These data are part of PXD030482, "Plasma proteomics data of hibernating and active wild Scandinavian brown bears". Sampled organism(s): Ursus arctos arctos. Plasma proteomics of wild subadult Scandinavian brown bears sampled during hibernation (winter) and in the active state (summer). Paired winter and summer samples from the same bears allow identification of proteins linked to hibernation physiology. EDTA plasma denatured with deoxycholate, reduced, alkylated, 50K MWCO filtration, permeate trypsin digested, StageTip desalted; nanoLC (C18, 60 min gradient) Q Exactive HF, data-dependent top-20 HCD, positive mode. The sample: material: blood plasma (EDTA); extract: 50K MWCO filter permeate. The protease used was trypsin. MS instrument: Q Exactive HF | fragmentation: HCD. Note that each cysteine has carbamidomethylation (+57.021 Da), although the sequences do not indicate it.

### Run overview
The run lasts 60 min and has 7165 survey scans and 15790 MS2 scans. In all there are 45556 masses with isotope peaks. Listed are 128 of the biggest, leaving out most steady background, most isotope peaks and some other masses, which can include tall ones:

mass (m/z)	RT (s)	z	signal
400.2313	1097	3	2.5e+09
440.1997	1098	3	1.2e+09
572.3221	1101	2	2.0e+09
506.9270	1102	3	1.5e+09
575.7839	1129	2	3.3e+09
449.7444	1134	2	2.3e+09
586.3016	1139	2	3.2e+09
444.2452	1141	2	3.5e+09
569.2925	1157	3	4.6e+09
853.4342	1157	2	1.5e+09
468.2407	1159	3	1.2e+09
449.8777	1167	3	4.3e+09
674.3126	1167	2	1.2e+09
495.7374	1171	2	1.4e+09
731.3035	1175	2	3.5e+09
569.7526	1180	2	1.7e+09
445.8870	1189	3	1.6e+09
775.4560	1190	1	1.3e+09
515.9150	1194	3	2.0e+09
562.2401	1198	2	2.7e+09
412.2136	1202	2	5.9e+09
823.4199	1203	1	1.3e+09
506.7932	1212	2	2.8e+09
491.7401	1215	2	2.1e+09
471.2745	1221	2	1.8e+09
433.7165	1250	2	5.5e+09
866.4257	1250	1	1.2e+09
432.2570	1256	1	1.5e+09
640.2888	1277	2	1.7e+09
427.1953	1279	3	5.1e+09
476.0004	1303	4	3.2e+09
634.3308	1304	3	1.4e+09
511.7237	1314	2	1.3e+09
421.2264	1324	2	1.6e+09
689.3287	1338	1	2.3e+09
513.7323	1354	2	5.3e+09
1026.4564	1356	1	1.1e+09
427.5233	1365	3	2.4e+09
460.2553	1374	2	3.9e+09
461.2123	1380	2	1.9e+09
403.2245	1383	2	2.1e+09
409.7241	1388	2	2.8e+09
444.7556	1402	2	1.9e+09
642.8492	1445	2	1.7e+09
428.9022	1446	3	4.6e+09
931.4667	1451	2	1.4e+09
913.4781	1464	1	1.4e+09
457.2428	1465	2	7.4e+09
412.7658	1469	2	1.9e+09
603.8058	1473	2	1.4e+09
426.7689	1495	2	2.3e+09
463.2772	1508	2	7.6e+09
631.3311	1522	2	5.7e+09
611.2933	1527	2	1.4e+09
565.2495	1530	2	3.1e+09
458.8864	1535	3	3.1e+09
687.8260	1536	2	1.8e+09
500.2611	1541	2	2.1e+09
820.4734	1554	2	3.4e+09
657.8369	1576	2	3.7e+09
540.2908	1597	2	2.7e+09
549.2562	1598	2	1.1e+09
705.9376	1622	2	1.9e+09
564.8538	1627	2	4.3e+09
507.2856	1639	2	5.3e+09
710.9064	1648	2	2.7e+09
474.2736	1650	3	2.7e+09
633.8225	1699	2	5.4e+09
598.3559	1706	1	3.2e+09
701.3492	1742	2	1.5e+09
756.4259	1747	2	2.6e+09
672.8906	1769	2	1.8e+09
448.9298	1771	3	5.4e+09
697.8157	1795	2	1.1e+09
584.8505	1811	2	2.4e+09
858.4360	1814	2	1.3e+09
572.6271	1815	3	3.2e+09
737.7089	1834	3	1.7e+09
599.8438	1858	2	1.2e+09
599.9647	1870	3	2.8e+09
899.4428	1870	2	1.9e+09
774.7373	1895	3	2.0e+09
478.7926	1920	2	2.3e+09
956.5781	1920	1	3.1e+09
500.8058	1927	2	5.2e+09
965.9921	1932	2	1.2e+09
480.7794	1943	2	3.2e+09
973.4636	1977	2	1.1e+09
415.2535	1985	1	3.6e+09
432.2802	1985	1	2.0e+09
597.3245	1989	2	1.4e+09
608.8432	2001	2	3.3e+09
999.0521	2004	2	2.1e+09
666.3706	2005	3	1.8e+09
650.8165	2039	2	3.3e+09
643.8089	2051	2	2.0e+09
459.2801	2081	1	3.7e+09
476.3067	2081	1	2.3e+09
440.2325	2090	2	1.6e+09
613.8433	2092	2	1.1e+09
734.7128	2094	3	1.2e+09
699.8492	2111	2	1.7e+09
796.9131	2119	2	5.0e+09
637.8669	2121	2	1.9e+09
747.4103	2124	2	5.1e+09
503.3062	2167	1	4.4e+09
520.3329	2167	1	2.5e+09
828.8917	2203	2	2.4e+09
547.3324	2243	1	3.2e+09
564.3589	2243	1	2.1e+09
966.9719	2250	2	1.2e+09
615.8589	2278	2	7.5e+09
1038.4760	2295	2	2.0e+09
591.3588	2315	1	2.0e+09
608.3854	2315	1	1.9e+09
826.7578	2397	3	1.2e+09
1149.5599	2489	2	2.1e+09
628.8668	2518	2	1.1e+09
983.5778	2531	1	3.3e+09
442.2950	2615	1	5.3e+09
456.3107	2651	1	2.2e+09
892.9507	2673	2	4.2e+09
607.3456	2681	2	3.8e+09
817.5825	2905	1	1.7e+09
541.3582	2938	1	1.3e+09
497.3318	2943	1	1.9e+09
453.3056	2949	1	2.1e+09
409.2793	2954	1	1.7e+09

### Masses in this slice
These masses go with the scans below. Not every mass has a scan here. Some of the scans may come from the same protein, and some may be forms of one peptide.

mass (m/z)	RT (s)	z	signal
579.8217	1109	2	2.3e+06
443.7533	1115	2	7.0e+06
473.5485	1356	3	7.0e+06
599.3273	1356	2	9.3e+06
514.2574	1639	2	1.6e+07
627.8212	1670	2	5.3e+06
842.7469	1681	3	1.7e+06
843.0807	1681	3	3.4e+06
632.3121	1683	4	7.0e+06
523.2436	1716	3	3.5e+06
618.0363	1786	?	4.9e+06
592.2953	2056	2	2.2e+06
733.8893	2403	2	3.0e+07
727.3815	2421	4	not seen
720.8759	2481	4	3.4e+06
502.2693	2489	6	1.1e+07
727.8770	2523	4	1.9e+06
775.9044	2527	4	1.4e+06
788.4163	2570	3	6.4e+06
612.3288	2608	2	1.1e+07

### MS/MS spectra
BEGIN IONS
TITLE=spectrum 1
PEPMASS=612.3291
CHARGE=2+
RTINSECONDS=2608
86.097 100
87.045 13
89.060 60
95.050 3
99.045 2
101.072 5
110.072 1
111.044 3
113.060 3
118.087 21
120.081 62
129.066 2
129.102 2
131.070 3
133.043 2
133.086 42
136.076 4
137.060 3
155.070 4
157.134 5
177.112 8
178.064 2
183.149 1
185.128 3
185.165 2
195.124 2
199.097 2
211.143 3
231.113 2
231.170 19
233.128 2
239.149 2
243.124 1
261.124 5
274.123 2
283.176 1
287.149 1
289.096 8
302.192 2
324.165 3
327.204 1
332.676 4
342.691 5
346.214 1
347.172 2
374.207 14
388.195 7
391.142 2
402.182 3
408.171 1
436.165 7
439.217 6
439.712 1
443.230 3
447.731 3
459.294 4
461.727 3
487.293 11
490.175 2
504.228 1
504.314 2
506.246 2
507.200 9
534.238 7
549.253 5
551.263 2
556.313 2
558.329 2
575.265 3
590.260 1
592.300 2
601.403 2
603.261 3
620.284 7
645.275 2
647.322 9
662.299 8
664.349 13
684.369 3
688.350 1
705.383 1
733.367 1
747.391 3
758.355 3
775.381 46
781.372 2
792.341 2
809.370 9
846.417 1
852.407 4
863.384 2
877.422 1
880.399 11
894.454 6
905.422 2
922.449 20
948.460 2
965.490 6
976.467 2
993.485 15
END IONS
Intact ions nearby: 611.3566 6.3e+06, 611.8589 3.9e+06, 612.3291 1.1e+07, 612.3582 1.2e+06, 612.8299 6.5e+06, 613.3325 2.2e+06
Best hit: LPYICQFAIV
ID confidence: 99%
Alternatives: none close
Source protein: Tetranectin (CLEC3B, A0A384D5Y5, Ursus maritimus)
Annotation: 118.087 is y1+, 231.170 is y2+, 211.143 is b2+, 374.207 is b3+, 487.293 is b4+, 647.322 is b5+, 775.381 is b6+, 922.449 is b7+, 993.485 is b8+, 758.355 is b6-NH3+, 905.422 is b7-NH3+, 976.467 is b8-NH3+, 183.149 is a2+, 346.214 is a3+, 459.294 is a4+, 747.391 is a6+, 894.454 is a7+, 965.490 is a8+, 157.134 is int(AI-CO), 185.128 is int(AI), 233.128 is int(PY-CO), 261.124 is int(PY), 274.123 is int(IC), 289.096 is int(CQ), 347.172 is int(QFA), 402.182 is int(ICQ), 436.165 is int(CQF), 507.200 is int(CQFA), 534.238 is int(PYIC), 549.253 is int(ICQF), 662.299 is int(PYICQ), 809.370 is int(PYICQF), 86.097 is immonium L/I, 101.072 is immonium Q, 120.081 is immonium F, 133.043 is immonium C(cam), 136.076 is immonium Y

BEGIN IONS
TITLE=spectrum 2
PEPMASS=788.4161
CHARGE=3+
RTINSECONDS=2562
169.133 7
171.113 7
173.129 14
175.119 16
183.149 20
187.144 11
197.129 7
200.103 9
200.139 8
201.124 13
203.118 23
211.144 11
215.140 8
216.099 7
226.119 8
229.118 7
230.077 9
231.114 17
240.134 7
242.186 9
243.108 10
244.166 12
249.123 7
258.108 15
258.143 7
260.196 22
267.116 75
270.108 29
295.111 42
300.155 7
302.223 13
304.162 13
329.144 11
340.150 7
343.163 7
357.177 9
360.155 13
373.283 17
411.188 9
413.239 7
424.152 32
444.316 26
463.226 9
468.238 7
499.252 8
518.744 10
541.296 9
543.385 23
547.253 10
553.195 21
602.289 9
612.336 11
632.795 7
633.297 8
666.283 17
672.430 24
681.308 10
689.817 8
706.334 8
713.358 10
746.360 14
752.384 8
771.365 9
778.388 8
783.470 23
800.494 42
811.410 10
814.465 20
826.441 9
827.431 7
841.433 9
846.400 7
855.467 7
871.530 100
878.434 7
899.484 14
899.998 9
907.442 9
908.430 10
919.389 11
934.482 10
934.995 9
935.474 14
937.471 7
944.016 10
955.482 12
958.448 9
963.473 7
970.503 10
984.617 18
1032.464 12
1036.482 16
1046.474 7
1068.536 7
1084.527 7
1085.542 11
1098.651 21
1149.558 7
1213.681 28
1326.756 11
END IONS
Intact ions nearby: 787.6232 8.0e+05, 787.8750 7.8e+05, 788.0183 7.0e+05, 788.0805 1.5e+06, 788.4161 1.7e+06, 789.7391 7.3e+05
Best hit: M(+15.99)FEELKNQLDNLAQEVALLK selected as M+1
ID confidence: 99%
Alternatives: none close
Source protein: Tetranectin (CLEC3B, A0A384D5Y5, Ursus maritimus)
Annotation: 260.196 is y2+, 373.283 is y3+, 187.144 is y3++, 444.316 is y4+, 543.385 is y5+, 672.430 is y6+, 800.494 is y7+, 871.530 is y8+, 984.617 is y9+, 1098.651 is y10+, 1213.681 is y11+, 1326.756 is y12+, 295.111 is b2+, 424.152 is b3+, 553.195 is b4+, 666.283 is b5+, 908.430 is b7+, 1036.482 is b8+, 518.744 is b8++, 1149.558 is b9+, 632.795 is b10++, 689.817 is b11++, 746.360 is b12++, 242.186 is y2-H2O+, 783.470 is y7-NH3+, 231.114 is b2-CH4SO+, 360.155 is b3-CH4SO+, 681.308 is b11-NH3++, 267.116 is a2+, 171.113 is int(VA), 200.103 is int(AQ), 201.124 is int(LD-CO), 229.118 is int(LD), 230.077 is int(DN), 243.108 is int(NQ), 258.108 is int(QE), 300.155 is int(EVA), 329.144 is int(AQE), 343.163 is int(LDN), 357.177 is int(QLD), 413.239 is int(EVAL), 633.297 is b10++ M+1

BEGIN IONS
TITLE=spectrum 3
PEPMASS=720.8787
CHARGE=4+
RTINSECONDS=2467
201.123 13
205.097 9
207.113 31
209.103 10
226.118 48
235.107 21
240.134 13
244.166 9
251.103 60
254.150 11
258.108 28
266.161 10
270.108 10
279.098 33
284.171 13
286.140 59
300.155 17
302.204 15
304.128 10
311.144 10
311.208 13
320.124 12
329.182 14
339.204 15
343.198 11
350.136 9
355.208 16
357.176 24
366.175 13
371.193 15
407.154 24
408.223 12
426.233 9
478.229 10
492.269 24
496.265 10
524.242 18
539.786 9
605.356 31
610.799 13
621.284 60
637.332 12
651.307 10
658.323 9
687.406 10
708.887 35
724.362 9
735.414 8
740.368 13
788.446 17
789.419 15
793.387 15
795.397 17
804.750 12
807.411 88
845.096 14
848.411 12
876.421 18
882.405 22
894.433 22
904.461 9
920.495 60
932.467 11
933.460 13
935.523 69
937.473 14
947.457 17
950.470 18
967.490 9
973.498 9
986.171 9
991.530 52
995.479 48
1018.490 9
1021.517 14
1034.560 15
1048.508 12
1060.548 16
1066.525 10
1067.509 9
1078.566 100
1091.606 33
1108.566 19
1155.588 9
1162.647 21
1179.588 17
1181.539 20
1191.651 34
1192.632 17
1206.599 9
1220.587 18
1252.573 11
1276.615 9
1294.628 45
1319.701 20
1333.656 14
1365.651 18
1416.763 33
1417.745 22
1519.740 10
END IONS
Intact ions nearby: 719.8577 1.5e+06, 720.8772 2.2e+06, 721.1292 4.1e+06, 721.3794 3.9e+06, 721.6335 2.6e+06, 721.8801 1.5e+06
Best hit: VADALTTAAGHLDDLPGALSALSDLHAHK
ID confidence: 99%
Alternatives: none close
Source protein: Hemoglobin subunit alpha (HBA, P68235, Ursus maritimus) (or a close relative)
Annotation: 284.171 is y2+, 355.208 is y3+, 492.269 is y4+, 605.356 is y5+, 807.411 is y7+, 920.495 is y8+, 991.530 is y9+, 496.265 is y9++, 1078.566 is y10+, 539.786 is y10++, 1191.651 is y11+, 1319.701 is y13+, 1416.763 is y14+, 708.887 is y14++, 1155.588 is y23++, 286.140 is b3+, 357.176 is b4+, 266.161 is y2-H2O+, 1060.548 is y10-H2O+, 1333.656 is b14-H2O+, 329.182 is a4+, 226.118 is int(PGA), 258.108 is int(ADA), 300.155 is int(DAL), 339.204 is int(LPGA), 343.198 is int(ALSA), 366.175 is int(HLD), 371.193 is int(ADAL), 426.233 is int(PGALS)

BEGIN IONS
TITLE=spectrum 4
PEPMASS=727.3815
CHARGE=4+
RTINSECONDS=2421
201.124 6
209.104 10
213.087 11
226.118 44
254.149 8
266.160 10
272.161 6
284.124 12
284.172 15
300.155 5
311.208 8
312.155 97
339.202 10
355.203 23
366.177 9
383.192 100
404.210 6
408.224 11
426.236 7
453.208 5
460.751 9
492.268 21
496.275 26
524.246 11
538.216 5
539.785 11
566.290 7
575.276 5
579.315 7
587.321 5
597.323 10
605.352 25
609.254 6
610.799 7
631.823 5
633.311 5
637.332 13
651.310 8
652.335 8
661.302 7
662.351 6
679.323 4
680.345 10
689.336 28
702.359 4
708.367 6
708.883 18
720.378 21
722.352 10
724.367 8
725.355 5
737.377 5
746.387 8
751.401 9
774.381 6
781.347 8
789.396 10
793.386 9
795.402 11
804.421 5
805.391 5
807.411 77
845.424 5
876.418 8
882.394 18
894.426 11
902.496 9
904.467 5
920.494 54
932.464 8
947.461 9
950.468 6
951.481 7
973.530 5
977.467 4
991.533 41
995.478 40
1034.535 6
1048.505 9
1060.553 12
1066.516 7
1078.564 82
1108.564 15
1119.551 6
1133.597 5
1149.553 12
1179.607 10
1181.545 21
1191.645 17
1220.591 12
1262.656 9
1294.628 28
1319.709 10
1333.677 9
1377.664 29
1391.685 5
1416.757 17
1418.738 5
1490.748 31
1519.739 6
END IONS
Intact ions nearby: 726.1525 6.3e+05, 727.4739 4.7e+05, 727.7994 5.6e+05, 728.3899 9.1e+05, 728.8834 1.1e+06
Against scan 3, the neutral mass is about 26.01 Da heavier. Recurring here: that scan's y8+, y9+, y10+, y10++, y11+, y13+, y14+ and y14++. Moved by the same mass: scan 3's b3+ to 312.155, b4+ to 383.192.
Best hit: (+26.02)-VADALTTAAGHLDDLPGALSALSDLHAHK
ID confidence: 85%
Alternatives: none close
Source protein: Hemoglobin subunit alpha (HBA, P68235, Ursus maritimus) (or a close relative)
Annotation: 284.172 is y2+, 492.268 is y4+, 605.352 is y5+, 720.378 is y6+, 807.411 is y7+, 404.210 is y7++, 920.494 is y8+, 460.751 is y8++, 991.533 is y9+, 1078.564 is y10+, 539.785 is y10++, 1191.645 is y11+, 1319.709 is y13+, 1416.757 is y14+, 708.883 is y14++, 804.421 is y24+++, 312.155 is b3+, 383.192 is b4+, 496.275 is b5+, 597.323 is b6+, 1034.535 is b11+, 631.823 is b13++, 1377.664 is b14+, 689.336 is b14++, 1490.748 is b15+, 266.160 is y2-H2O+, 789.396 is y7-H2O+, 973.530 is y9-H2O+, 1060.553 is y10-H2O+, 587.321 is y11-H2O++, 579.315 is b6-H2O+, 751.401 is b8-H2O+, 201.124 is int(LS), 209.104 is int(HA), 226.118 is int(PGA), 254.149 is int(ALS-H2O), 272.161 is int(ALS), 300.155 is int(DAL), 339.202 is int(LPGA), 366.177 is int(HLD), 426.236 is int(PGALS), 453.208 is int(SDLH)

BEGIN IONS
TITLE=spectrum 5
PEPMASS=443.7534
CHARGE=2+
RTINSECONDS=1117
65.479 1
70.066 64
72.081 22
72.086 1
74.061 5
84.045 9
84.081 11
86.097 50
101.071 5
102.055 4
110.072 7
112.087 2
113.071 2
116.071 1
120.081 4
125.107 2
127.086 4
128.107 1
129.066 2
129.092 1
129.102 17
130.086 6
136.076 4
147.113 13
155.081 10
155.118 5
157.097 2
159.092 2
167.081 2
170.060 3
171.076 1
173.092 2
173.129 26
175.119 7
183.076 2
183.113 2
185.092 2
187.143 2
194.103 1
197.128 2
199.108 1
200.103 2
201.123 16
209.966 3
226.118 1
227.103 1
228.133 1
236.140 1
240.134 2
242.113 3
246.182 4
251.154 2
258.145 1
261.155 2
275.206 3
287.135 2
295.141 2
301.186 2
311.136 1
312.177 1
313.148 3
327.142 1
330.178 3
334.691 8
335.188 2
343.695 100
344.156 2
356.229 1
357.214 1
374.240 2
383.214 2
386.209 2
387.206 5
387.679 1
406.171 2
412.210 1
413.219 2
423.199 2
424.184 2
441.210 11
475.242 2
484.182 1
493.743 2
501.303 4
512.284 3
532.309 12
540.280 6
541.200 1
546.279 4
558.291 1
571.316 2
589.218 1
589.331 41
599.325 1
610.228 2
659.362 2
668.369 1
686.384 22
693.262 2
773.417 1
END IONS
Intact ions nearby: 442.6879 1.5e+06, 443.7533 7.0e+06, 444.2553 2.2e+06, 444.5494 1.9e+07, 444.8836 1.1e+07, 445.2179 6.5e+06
Best hit: LSPGSAQVK
ID confidence: 99%
Alternatives: none close
Source protein: Hemoglobin subunit alpha (HBA, P68235, Ursus maritimus) (or a close relative)
Annotation: 147.113 is y1+, 246.182 is y2+, 374.240 is y3+, 532.309 is y5+, 589.331 is y6+, 686.384 is y7+, 343.695 is y7++, 773.417 is y8+, 201.123 is b2+, 129.102 is y1-H2O+, 130.086 is y1-NH3+, 356.229 is y3-H2O+, 357.214 is y3-NH3+, 258.145 is y5-NH3++, 571.316 is y6-H2O+, 668.369 is y7-H2O+, 334.691 is y7-H2O++, 183.113 is b2-H2O+, 173.129 is a2+, 127.086 is int(PG-CO), 155.081 is int(PG), 157.097 is int(SP-CO), 167.081 is int(SP-H2O), 185.092 is int(SP), 200.103 is int(AQ), 228.133 is int(QV), 242.113 is int(SPG), 287.135 is int(SAQ), 313.148 is int(PGSA), 344.156 is int(GSAQ), 441.210 is int(PGSAQ), 540.280 is int(PGSAQV), 70.066 is immonium P, 72.081 is immonium V, 84.045 is immonium Q-NH3, 84.081 is immonium K-NH3, 86.097 is immonium L/I, 101.071 is immonium Q

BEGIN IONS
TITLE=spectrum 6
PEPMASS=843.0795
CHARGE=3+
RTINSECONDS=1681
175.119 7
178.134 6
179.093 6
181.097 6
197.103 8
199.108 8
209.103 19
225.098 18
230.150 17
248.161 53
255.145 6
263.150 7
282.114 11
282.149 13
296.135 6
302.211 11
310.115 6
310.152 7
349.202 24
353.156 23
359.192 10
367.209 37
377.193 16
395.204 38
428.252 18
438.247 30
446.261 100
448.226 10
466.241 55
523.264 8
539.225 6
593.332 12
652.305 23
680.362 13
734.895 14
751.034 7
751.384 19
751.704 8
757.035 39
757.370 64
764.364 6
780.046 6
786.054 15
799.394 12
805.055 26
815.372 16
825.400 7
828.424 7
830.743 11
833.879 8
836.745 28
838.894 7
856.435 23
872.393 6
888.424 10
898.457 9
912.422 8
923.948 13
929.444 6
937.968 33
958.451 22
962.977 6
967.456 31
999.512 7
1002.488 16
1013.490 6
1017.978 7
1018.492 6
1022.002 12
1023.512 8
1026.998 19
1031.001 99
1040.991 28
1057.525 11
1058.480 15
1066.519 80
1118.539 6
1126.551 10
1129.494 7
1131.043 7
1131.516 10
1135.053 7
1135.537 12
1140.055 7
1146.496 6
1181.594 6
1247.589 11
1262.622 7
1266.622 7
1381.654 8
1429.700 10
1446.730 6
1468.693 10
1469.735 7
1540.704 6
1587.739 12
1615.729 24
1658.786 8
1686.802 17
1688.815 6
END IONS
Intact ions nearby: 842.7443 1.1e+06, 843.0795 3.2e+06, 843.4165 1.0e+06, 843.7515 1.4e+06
Best hit: IGSHAGEYGGEALERTFASFPTTK selected as M+1
ID confidence: 99%
Alternatives: none close
Source protein: Hemoglobin subunit alpha (HBA, P68235, Ursus maritimus) (or a close relative)
Annotation: 248.161 is y2+, 446.261 is y4+, 593.332 is y5+, 680.362 is y6+, 999.512 is y9+, 734.895 is y13++, 856.435 is y16++, 937.968 is y17++, 1002.488 is y18++, 1031.001 is y19++, 1066.519 is y20++, 1135.053 is y21++, 757.035 is y21+++, 805.055 is y23+++, 395.204 is b4+, 466.241 is b5+, 523.264 is b6+, 652.305 is b7+, 815.372 is b8+, 872.393 is b9+, 1129.494 is b12+, 764.364 is b15++, 888.424 is b17++, 923.948 is b18++, 967.456 is b19++, 1040.991 is b20++, 1140.055 is b22++, 428.252 is y4-H2O+, 1022.002 is y19-H2O++, 1057.525 is y20-H2O++, 377.193 is b4-H2O+, 448.226 is b5-H2O+, 958.451 is b19-H2O++, 1131.043 is b22-H2O++, 1131.516 is b22-NH3++, 230.150 is a3+, 367.209 is a4+, 438.247 is a5+, 836.745 is p-H2O+++, 181.097 is int(PT-H2O), 197.103 is int(SH-CO), 199.108 is int(PT), 209.103 is int(HA), 225.098 is int(SH), 296.135 is int(SHA), 353.156 is int(GSHA), 757.370 is y21+++ M+1

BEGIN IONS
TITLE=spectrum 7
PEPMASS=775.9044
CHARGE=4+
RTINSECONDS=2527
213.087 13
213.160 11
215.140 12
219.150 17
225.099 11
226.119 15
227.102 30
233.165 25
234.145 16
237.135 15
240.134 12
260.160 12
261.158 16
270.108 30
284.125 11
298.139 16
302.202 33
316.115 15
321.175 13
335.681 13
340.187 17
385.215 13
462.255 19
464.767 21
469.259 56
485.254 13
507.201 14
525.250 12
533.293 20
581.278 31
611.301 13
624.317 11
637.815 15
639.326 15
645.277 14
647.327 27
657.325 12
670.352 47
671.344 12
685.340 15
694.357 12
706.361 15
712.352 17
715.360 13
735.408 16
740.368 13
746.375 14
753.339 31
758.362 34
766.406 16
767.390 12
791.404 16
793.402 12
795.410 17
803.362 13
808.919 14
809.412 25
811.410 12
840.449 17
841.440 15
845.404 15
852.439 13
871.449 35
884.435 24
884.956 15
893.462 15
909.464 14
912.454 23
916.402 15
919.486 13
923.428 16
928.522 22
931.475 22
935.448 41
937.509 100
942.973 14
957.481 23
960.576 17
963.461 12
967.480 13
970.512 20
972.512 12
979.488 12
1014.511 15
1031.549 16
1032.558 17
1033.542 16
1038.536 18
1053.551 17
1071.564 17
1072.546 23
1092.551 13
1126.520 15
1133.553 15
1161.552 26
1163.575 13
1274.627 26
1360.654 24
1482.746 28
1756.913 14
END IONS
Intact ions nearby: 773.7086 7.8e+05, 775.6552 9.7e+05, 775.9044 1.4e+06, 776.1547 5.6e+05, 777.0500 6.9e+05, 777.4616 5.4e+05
Best hit: FLSHCLLVTLASHHPAEFTPAVHASLDK selected as M+2
ID confidence: 99%
Alternatives: none close
Source protein: Hemoglobin subunit alpha (HBA, P68235, Ursus maritimus) (or a close relative)
Annotation: 462.255 is y4+, 533.293 is y5+, 670.352 is y6+, 335.681 is y6++, 385.215 is y7++, 840.449 is y8+, 937.509 is y9+, 469.259 is y9++, 1482.746 is y14+, 1014.511 is y19++, 261.158 is b2+, 485.254 is b4+, 645.277 is b5+, 758.362 is b6+, 871.449 is b7+, 970.512 is b8+, 1071.564 is b9+, 808.919 is b14++, 957.481 is b17++, 919.486 is y9-H2O+, 740.368 is b6-H2O+, 1053.551 is b9-H2O+, 1072.546 is b19-H2O++, 1274.627 is b23-H2O++, 233.165 is a2+, 298.139 is int(PAE)

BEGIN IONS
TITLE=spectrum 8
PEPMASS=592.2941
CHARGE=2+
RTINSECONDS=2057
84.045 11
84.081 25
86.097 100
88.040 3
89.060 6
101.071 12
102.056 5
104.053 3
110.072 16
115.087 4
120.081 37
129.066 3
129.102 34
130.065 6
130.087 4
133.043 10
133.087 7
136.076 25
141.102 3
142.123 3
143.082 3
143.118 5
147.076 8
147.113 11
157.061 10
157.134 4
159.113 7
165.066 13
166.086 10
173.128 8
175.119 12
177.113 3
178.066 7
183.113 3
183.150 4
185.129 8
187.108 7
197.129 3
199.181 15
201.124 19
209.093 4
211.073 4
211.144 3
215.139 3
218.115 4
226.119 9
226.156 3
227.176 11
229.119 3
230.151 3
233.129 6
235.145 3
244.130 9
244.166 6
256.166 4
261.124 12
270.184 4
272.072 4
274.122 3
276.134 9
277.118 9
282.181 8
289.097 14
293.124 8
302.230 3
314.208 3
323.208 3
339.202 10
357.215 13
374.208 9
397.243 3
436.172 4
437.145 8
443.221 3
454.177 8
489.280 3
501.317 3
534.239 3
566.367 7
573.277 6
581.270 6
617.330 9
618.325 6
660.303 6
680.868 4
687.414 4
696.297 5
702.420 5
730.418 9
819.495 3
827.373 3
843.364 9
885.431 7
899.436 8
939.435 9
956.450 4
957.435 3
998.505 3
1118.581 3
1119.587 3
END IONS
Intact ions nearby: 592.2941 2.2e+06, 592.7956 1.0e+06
Best hit: DKLPYICQF
ID confidence: 45%
Alternatives: none close
Source protein: Tetranectin (CLEC3B, A0A384D5Y5, Ursus maritimus), if the peptide is right
Annotation: 166.086 is y1+, 454.177 is y3+, 827.373 is y6+, 244.130 is b2+, 357.215 is b3+, 617.330 is b5+, 730.418 is b6+, 276.134 is y2-H2O+, 277.118 is y2-NH3+, 437.145 is y3-NH3+, 226.119 is b2-H2O+, 339.202 is b3-H2O+, 88.040 is a1+, 702.420 is a6+, 374.208 is int(LPY), 534.239 is int(PYIC), 84.045 is immonium Q-NH3, 84.081 is immonium K-NH3, 86.097 is immonium L/I, 101.071 is immonium Q, 120.081 is immonium F, 133.043 is immonium C(cam), 136.076 is immonium Y

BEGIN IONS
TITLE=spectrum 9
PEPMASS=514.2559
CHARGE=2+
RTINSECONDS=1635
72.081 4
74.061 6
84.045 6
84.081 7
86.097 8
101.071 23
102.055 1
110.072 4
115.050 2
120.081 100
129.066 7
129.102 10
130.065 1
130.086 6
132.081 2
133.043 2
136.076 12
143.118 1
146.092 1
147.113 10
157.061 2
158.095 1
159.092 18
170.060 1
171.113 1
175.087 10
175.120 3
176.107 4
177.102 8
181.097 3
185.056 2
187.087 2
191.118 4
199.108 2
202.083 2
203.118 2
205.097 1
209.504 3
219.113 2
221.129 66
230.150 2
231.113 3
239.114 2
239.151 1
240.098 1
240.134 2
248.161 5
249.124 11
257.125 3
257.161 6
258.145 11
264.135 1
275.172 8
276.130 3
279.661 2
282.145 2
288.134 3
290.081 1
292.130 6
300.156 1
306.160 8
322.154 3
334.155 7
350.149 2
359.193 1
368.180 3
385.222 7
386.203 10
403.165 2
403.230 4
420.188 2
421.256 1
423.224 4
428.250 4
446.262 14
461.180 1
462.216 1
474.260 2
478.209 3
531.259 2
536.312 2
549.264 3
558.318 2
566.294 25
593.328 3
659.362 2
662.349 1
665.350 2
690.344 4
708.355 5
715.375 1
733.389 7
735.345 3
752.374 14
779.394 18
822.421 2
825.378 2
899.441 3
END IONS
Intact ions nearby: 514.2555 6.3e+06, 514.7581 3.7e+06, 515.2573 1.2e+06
Best hit: TFAS(+27.99)FPTTK
ID confidence: 90%
Alternatives: none close
Source protein: Hemoglobin subunit alpha (HBA, P68235, Ursus maritimus) (or a close relative)
Annotation: 147.113 is y1+, 248.161 is y2+, 446.262 is y4+, 593.328 is y5+, 708.355 is y6+, 779.394 is y7+, 249.124 is b2+, 129.102 is y1-H2O+, 130.086 is y1-NH3+, 230.150 is y2-H2O+, 428.250 is y4-H2O+, 690.344 is y6-H2O+, 231.113 is b2-H2O+, 74.061 is a1+, 221.129 is a2+, 171.113 is int(PT-CO), 181.097 is int(PT-H2O), 191.118 is int(FA-CO), 199.108 is int(PT), 219.113 is int(FA), 282.145 is int(PTT-H2O), 300.156 is int(PTT), 84.081 is immonium K-NH3, 120.081 is immonium F

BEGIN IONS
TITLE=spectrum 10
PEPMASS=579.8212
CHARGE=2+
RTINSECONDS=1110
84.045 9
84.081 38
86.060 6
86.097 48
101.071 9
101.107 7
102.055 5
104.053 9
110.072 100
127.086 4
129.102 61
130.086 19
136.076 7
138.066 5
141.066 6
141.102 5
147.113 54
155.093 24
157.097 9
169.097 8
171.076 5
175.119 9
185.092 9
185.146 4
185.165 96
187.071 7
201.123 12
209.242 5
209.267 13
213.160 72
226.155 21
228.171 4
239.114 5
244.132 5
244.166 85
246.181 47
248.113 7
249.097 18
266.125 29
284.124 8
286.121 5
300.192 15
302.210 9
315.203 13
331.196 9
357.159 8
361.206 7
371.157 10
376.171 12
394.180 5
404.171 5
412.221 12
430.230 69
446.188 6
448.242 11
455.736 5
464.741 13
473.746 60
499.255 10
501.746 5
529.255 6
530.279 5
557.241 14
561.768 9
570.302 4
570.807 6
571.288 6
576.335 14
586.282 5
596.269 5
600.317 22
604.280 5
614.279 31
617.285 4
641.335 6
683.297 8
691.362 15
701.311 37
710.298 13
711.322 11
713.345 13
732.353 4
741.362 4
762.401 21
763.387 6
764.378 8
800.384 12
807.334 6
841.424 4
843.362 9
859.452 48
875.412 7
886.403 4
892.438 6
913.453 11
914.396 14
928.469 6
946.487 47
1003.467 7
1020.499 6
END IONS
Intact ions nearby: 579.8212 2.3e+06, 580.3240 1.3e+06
Best hit: VLSPADKSN(+0.98)VK
ID confidence: 99%
Alternatives: none close
Source protein: Hemoglobin subunit alpha (HBA, P68235, Ursus maritimus) (or a close relative)
Annotation: 147.113 is y1+, 246.181 is y2+, 361.206 is y3+, 448.242 is y4+, 576.335 is y5+, 691.362 is y6+, 762.401 is y7+, 859.452 is y8+, 430.230 is y8++, 946.487 is y9+, 473.746 is y9++, 213.160 is b2+, 300.192 is b3+, 129.102 is y1-H2O+, 130.086 is y1-NH3+, 228.171 is y2-H2O+, 928.469 is y9-H2O+, 464.741 is y9-H2O++, 185.165 is a2+, 141.102 is int(PA-CO), 157.097 is int(SP-CO), 169.097 is int(PA), 185.092 is int(SP), 187.071 is int(AD), 201.123 is int(LS), 284.124 is int(PAD), 371.157 is int(SPAD), 412.221 is int(PADK), 446.188 is int(DKSN(+0.98)), 499.255 is int(PADKS), 614.279 is int(PADKSN(+0.98)), 84.081 is immonium K-NH3, 86.097 is immonium L/I, 101.107 is immonium K

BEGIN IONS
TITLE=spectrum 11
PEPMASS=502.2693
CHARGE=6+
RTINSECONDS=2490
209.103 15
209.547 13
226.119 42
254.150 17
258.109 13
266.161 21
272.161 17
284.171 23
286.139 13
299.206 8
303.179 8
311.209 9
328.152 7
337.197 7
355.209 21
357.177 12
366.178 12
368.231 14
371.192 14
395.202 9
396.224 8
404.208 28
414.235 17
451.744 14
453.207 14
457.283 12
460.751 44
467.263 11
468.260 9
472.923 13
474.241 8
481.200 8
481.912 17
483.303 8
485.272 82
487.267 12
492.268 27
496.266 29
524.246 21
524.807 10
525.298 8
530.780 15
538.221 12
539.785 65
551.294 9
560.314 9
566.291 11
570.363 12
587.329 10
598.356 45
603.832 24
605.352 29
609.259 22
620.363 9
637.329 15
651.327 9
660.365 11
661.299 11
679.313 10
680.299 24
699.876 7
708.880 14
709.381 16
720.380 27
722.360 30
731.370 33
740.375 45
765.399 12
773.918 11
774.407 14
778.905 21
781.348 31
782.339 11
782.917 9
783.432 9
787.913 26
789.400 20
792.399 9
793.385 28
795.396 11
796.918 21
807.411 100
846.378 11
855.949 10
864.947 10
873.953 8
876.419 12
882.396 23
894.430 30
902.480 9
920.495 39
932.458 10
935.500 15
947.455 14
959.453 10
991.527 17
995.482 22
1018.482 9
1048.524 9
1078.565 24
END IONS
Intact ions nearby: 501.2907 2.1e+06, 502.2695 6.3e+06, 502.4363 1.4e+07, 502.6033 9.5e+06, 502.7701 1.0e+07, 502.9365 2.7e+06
Relative to scan 3, the neutral mass is about 128.09 Da heavier. The peaks in common include that scan's y5+, y7+, y8+, y9+, y9++, y10+, y10++ and y14++. Shifted by that mass: scan 3's b3+ to 414.235 (b4+ here), b4+ to 485.272 (b5+ here).
Best hit: KVADALTTAAGHLDDLPGALSALSDLHAHK
ID confidence: 99%
Alternatives: none close
Source protein: Hemoglobin subunit alpha (HBA, P68235, Ursus maritimus) (or a close relative)
Annotation: 284.171 is y2+, 355.209 is y3+, 492.268 is y4+, 605.352 is y5+, 303.179 is y5++, 720.380 is y6+, 807.411 is y7+, 404.208 is y7++, 920.495 is y8+, 460.751 is y8++, 991.527 is y9+, 496.266 is y9++, 1078.565 is y10+, 539.785 is y10++, 708.880 is y14++, 472.923 is y14+++, 299.206 is b3+, 414.235 is b4+, 485.272 is b5+, 598.356 is b6+, 740.375 is b15++, 796.918 is b16++, 873.953 is b18++, 266.161 is y2-H2O+, 337.197 is y3-H2O+, 789.400 is y7-H2O+, 395.202 is y7-H2O++, 902.480 is y8-H2O+, 451.744 is y8-H2O++, 487.267 is y9-H2O++, 530.780 is y10-H2O++, 699.876 is y14-H2O++, 396.224 is b4-H2O+, 467.263 is b5-H2O+, 783.432 is b8-NH3+, 731.370 is b15-H2O++, 787.913 is b16-H2O++, 864.947 is b18-H2O++, 570.363 is a6+, 209.103 is int(HA), 226.119 is int(PGA), 254.150 is int(ALS-H2O), 258.109 is int(ADA), 272.161 is int(ALS), 286.139 is int(VAD), 357.177 is int(VADA), 366.178 is int(HLD), 371.192 is int(ADAL), 453.207 is int(SDLH), 481.200 is int(HLDD), 709.381 is y14++ M+1

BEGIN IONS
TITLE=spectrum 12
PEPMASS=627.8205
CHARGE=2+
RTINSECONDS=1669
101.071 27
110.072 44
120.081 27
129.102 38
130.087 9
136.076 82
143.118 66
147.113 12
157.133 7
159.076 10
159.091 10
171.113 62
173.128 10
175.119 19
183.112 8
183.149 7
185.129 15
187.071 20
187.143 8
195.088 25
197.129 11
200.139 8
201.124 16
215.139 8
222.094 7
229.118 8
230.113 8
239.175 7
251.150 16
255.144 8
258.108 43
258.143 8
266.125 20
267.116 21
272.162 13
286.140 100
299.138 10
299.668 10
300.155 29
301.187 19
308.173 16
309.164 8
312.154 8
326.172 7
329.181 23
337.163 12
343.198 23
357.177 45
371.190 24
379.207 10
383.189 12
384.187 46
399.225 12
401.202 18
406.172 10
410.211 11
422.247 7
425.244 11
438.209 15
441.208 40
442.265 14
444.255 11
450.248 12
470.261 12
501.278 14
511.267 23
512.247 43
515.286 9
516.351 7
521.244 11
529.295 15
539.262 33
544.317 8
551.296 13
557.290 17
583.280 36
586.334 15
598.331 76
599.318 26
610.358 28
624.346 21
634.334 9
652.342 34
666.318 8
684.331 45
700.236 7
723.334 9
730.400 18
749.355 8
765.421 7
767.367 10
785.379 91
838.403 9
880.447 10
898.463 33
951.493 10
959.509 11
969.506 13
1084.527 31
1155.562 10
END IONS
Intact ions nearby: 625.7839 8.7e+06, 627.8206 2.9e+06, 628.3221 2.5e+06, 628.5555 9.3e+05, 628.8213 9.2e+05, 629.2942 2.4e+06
Best hit: VADALTTAAGHLD
ID confidence: 99%
Alternatives: none close
Source protein: Hemoglobin subunit alpha (HBA, P68235, Ursus maritimus) (or a close relative)
Annotation: 384.187 is y3+, 441.208 is y4+, 512.247 is y5+, 583.280 is y6+, 684.331 is y7+, 785.379 is y8+, 898.463 is y9+, 969.506 is y10+, 1084.527 is y11+, 1155.562 is y12+, 171.113 is b2+, 286.140 is b3+, 357.177 is b4+, 470.261 is b5+, 229.118 is y2-H2O+, 666.318 is y7-H2O+, 767.367 is y8-H2O+, 880.447 is y9-H2O+, 951.493 is y10-H2O+, 143.118 is a2+, 258.143 is a3+, 329.181 is a4+, 442.265 is a5+, 258.108 is int(ADA), 266.125 is int(AGH), 300.155 is int(DAL), 308.173 is int(GHL), 337.163 is int(AAGH), 371.190 is int(ADAL), 379.207 is int(AGHL), 401.202 is int(DALT), 110.072 is immonium H

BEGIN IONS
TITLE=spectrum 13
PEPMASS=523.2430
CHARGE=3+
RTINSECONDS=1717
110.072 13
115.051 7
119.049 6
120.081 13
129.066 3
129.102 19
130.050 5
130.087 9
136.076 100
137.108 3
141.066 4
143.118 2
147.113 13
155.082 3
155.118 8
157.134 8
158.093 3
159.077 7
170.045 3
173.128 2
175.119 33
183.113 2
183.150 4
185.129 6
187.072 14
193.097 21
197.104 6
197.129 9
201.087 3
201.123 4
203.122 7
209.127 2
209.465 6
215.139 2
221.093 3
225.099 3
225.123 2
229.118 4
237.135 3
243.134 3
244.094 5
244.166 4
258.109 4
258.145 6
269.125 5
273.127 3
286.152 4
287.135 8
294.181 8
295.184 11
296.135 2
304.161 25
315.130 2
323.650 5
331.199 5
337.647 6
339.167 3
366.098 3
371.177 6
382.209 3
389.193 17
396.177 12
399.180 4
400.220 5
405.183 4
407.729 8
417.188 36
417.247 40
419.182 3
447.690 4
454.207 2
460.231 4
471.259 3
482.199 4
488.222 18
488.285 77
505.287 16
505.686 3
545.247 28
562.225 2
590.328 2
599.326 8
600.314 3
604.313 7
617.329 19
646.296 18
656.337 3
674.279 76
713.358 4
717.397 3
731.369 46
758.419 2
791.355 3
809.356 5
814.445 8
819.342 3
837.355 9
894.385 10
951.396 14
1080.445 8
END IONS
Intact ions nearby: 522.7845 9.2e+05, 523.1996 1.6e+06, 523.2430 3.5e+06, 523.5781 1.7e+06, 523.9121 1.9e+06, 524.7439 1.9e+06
Best hit: no peptide assigned

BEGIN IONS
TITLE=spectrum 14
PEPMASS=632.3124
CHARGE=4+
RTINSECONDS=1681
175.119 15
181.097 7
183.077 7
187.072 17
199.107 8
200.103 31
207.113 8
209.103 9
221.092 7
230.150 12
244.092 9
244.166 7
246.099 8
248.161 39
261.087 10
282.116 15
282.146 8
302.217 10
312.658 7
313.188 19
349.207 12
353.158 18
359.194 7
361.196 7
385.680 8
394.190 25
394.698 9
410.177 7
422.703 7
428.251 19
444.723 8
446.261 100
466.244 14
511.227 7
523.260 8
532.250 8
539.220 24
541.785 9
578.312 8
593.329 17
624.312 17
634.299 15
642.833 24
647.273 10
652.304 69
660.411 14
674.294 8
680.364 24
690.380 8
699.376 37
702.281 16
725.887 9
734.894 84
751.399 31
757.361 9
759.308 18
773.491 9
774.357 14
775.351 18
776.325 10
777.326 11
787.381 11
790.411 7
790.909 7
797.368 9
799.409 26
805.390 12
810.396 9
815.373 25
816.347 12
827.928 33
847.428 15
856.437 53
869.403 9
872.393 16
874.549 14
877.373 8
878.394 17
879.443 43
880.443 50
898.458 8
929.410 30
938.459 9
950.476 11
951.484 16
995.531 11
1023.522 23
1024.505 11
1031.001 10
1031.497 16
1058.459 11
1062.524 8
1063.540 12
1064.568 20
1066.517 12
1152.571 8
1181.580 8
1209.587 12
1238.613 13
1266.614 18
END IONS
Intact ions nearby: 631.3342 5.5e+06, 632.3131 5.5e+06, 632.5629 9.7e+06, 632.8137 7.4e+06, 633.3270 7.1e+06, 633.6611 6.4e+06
Against scan 9, the neutral mass is about 1498.72 Da heavier. The peaks in common include that scan's y2+, y4+ and y5+.
Best hit: IGSHAGEYGGEALERTFASFPTTK
ID confidence: 99%
Alternatives: none close
Source protein: Hemoglobin subunit alpha (HBA, P68235, Ursus maritimus) (or a close relative)
Annotation: 248.161 is y2+, 349.207 is y3+, 446.261 is y4+, 593.329 is y5+, 680.364 is y6+, 751.399 is y7+, 898.458 is y8+, 578.312 is y10++, 642.833 is y11++, 699.376 is y12++, 734.894 is y13++, 799.409 is y14++, 827.928 is y15++, 856.437 is y16++, 1031.001 is y19++, 1066.517 is y20++, 466.244 is b5+, 523.260 is b6+, 652.304 is b7+, 815.373 is b8+, 872.393 is b9+, 929.410 is b10+, 1058.459 is b11+, 428.251 is y4-H2O+, 725.887 is y13-H2O++, 790.411 is y14-H2O++, 790.909 is y14-NH3++, 847.428 is y16-H2O++, 634.299 is b7-H2O+, 797.368 is b8-H2O+, 230.150 is a3+, 624.312 is a7+, 181.097 is int(PT-H2O), 187.072 is int(GE), 199.107 is int(PT), 209.103 is int(HA), 221.092 is int(YG), 244.092 is int(GGE), 353.158 is int(GSHA), 1031.497 is y19++ M+1

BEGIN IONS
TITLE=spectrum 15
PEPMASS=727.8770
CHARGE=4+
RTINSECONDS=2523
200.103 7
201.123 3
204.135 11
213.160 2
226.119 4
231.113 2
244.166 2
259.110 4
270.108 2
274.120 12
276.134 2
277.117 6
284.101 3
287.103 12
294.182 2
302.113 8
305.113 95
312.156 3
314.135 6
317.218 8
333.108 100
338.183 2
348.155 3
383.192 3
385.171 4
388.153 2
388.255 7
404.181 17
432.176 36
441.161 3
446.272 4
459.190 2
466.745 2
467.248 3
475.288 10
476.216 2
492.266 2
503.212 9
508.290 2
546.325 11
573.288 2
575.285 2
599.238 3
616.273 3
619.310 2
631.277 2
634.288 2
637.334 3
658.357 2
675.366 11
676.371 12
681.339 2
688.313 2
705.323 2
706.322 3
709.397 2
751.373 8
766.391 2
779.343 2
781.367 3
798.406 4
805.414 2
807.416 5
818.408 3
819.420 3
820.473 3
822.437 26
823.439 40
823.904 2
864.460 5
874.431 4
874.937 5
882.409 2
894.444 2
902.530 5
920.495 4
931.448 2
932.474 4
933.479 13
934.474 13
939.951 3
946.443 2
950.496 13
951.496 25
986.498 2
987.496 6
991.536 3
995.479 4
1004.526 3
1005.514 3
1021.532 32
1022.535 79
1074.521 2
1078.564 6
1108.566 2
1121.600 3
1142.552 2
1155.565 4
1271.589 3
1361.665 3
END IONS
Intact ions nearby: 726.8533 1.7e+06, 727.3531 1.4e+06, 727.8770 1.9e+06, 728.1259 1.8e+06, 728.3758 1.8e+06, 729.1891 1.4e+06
Best hit: none found

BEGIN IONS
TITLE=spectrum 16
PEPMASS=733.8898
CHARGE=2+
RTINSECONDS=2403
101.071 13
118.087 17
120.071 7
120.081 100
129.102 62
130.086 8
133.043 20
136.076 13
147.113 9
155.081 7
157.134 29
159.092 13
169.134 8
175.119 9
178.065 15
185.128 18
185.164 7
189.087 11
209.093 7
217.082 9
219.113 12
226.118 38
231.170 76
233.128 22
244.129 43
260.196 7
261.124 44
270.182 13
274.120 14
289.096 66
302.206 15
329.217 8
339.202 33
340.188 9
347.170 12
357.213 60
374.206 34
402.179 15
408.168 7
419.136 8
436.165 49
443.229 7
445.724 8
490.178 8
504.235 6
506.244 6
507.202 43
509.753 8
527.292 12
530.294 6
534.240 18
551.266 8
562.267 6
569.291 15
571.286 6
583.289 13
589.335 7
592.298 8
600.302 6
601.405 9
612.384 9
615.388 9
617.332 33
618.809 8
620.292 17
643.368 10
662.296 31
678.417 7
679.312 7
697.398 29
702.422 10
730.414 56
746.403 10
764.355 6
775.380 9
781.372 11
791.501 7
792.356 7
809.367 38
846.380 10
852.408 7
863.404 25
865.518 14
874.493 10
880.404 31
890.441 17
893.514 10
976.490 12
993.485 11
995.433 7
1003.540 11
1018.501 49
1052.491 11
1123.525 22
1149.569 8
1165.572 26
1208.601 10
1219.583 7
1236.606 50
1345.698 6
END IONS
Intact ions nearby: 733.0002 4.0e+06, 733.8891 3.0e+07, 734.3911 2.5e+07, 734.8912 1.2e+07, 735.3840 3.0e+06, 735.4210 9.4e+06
Relative to scan 1, this peptide measures about 243.12 Da heavier. The peaks in common include that scan's y1+ and y2+. Shifted by that mass: scan 1's b3+ to 617.332 (b5+ here), b4+ to 730.414 (b6+ here), b5+ to 890.441 (b7+ here), b6+ to 1018.501 (b8+ here), b7+ to 1165.572 (b9+ here).
Best hit: DKLPYICQFAIV
ID confidence: 99%
Alternatives: none close
Source protein: Tetranectin (CLEC3B, A0A384D5Y5, Ursus maritimus)
Annotation: 118.087 is y1+, 231.170 is y2+, 302.206 is y3+, 244.129 is b2+, 357.213 is b3+, 617.332 is b5+, 730.414 is b6+, 890.441 is b7+, 445.724 is b7++, 1018.501 is b8+, 509.753 is b8++, 1165.572 is b9+, 583.289 is b9++, 1236.606 is b10+, 618.809 is b10++, 226.118 is b2-H2O+, 339.202 is b3-H2O+, 340.188 is b3-NH3+, 600.302 is b5-NH3+, 1219.583 is b10-NH3+, 329.217 is a3+, 589.335 is a5+, 702.422 is a6+, 347.170 is int(QFA), 374.206 is int(LPY), 402.179 is int(ICQ), 436.165 is int(CQF), 507.202 is int(CQFA), 534.240 is int(PYIC), 662.296 is int(PYICQ), 809.367 is int(PYICQF), 101.071 is immonium Q, 120.081 is immonium F, 133.043 is immonium C(cam), 136.076 is immonium Y

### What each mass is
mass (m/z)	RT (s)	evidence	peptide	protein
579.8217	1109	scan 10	VLSPADKSN(+0.98)VK	HBA (or a close relative)
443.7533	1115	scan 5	LSPGSAQVK	HBA (or a close relative)
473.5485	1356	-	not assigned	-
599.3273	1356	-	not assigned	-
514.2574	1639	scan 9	TFAS(+27.99)FPTTK	HBA (or a close relative)
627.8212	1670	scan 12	VADALTTAAGHLD	HBA (or a close relative)
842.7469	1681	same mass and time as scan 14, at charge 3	IGSHAGEYGGEALERTFASFPTTK	HBA (or a close relative)
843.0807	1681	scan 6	IGSHAGEYGGEALERTFASFPTTK selected as M+1	HBA (or a close relative)
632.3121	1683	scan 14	IGSHAGEYGGEALERTFASFPTTK	HBA (or a close relative)
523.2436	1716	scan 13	not assigned	-
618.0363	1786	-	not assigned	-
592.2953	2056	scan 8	DKLPYICQF (only a guess)	CLEC3B, if the peptide is right
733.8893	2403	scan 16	DKLPYICQFAIV	CLEC3B
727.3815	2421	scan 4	(+26.02)-VADALTTAAGHLDDLPGALSALSDLHAHK	HBA (or a close relative)
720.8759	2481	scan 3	VADALTTAAGHLDDLPGALSALSDLHAHK	HBA (or a close relative)
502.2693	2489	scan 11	KVADALTTAAGHLDDLPGALSALSDLHAHK	HBA (or a close relative)
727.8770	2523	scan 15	not assigned	-
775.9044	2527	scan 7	FLSHCLLVTLASHHPAEFTPAVHASLDK selected as M+2	HBA (or a close relative)
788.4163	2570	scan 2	M(+15.99)FEELKNQLDNLAQEVALLK selected as M+1	CLEC3B
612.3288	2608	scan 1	LPYICQFAIV	CLEC3B

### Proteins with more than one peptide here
- Scans 1, 2 and 16: 3 peptides of Tetranectin (CLEC3B, A0A384D5Y5, Ursus maritimus). These scans cover residues 43-62 and 191-202 of its 202 residues. Scan 8 may belong here too.
- Scans 3, 4, 5, 6, 7, 9, 10, 11, 12 and 14: 8 peptides of Hemoglobin subunit alpha (HBA, P68235, Ursus maritimus). These scans cover residues 2-12, 18-41, 49-57, 62-91 and 101-128 of its 142 residues.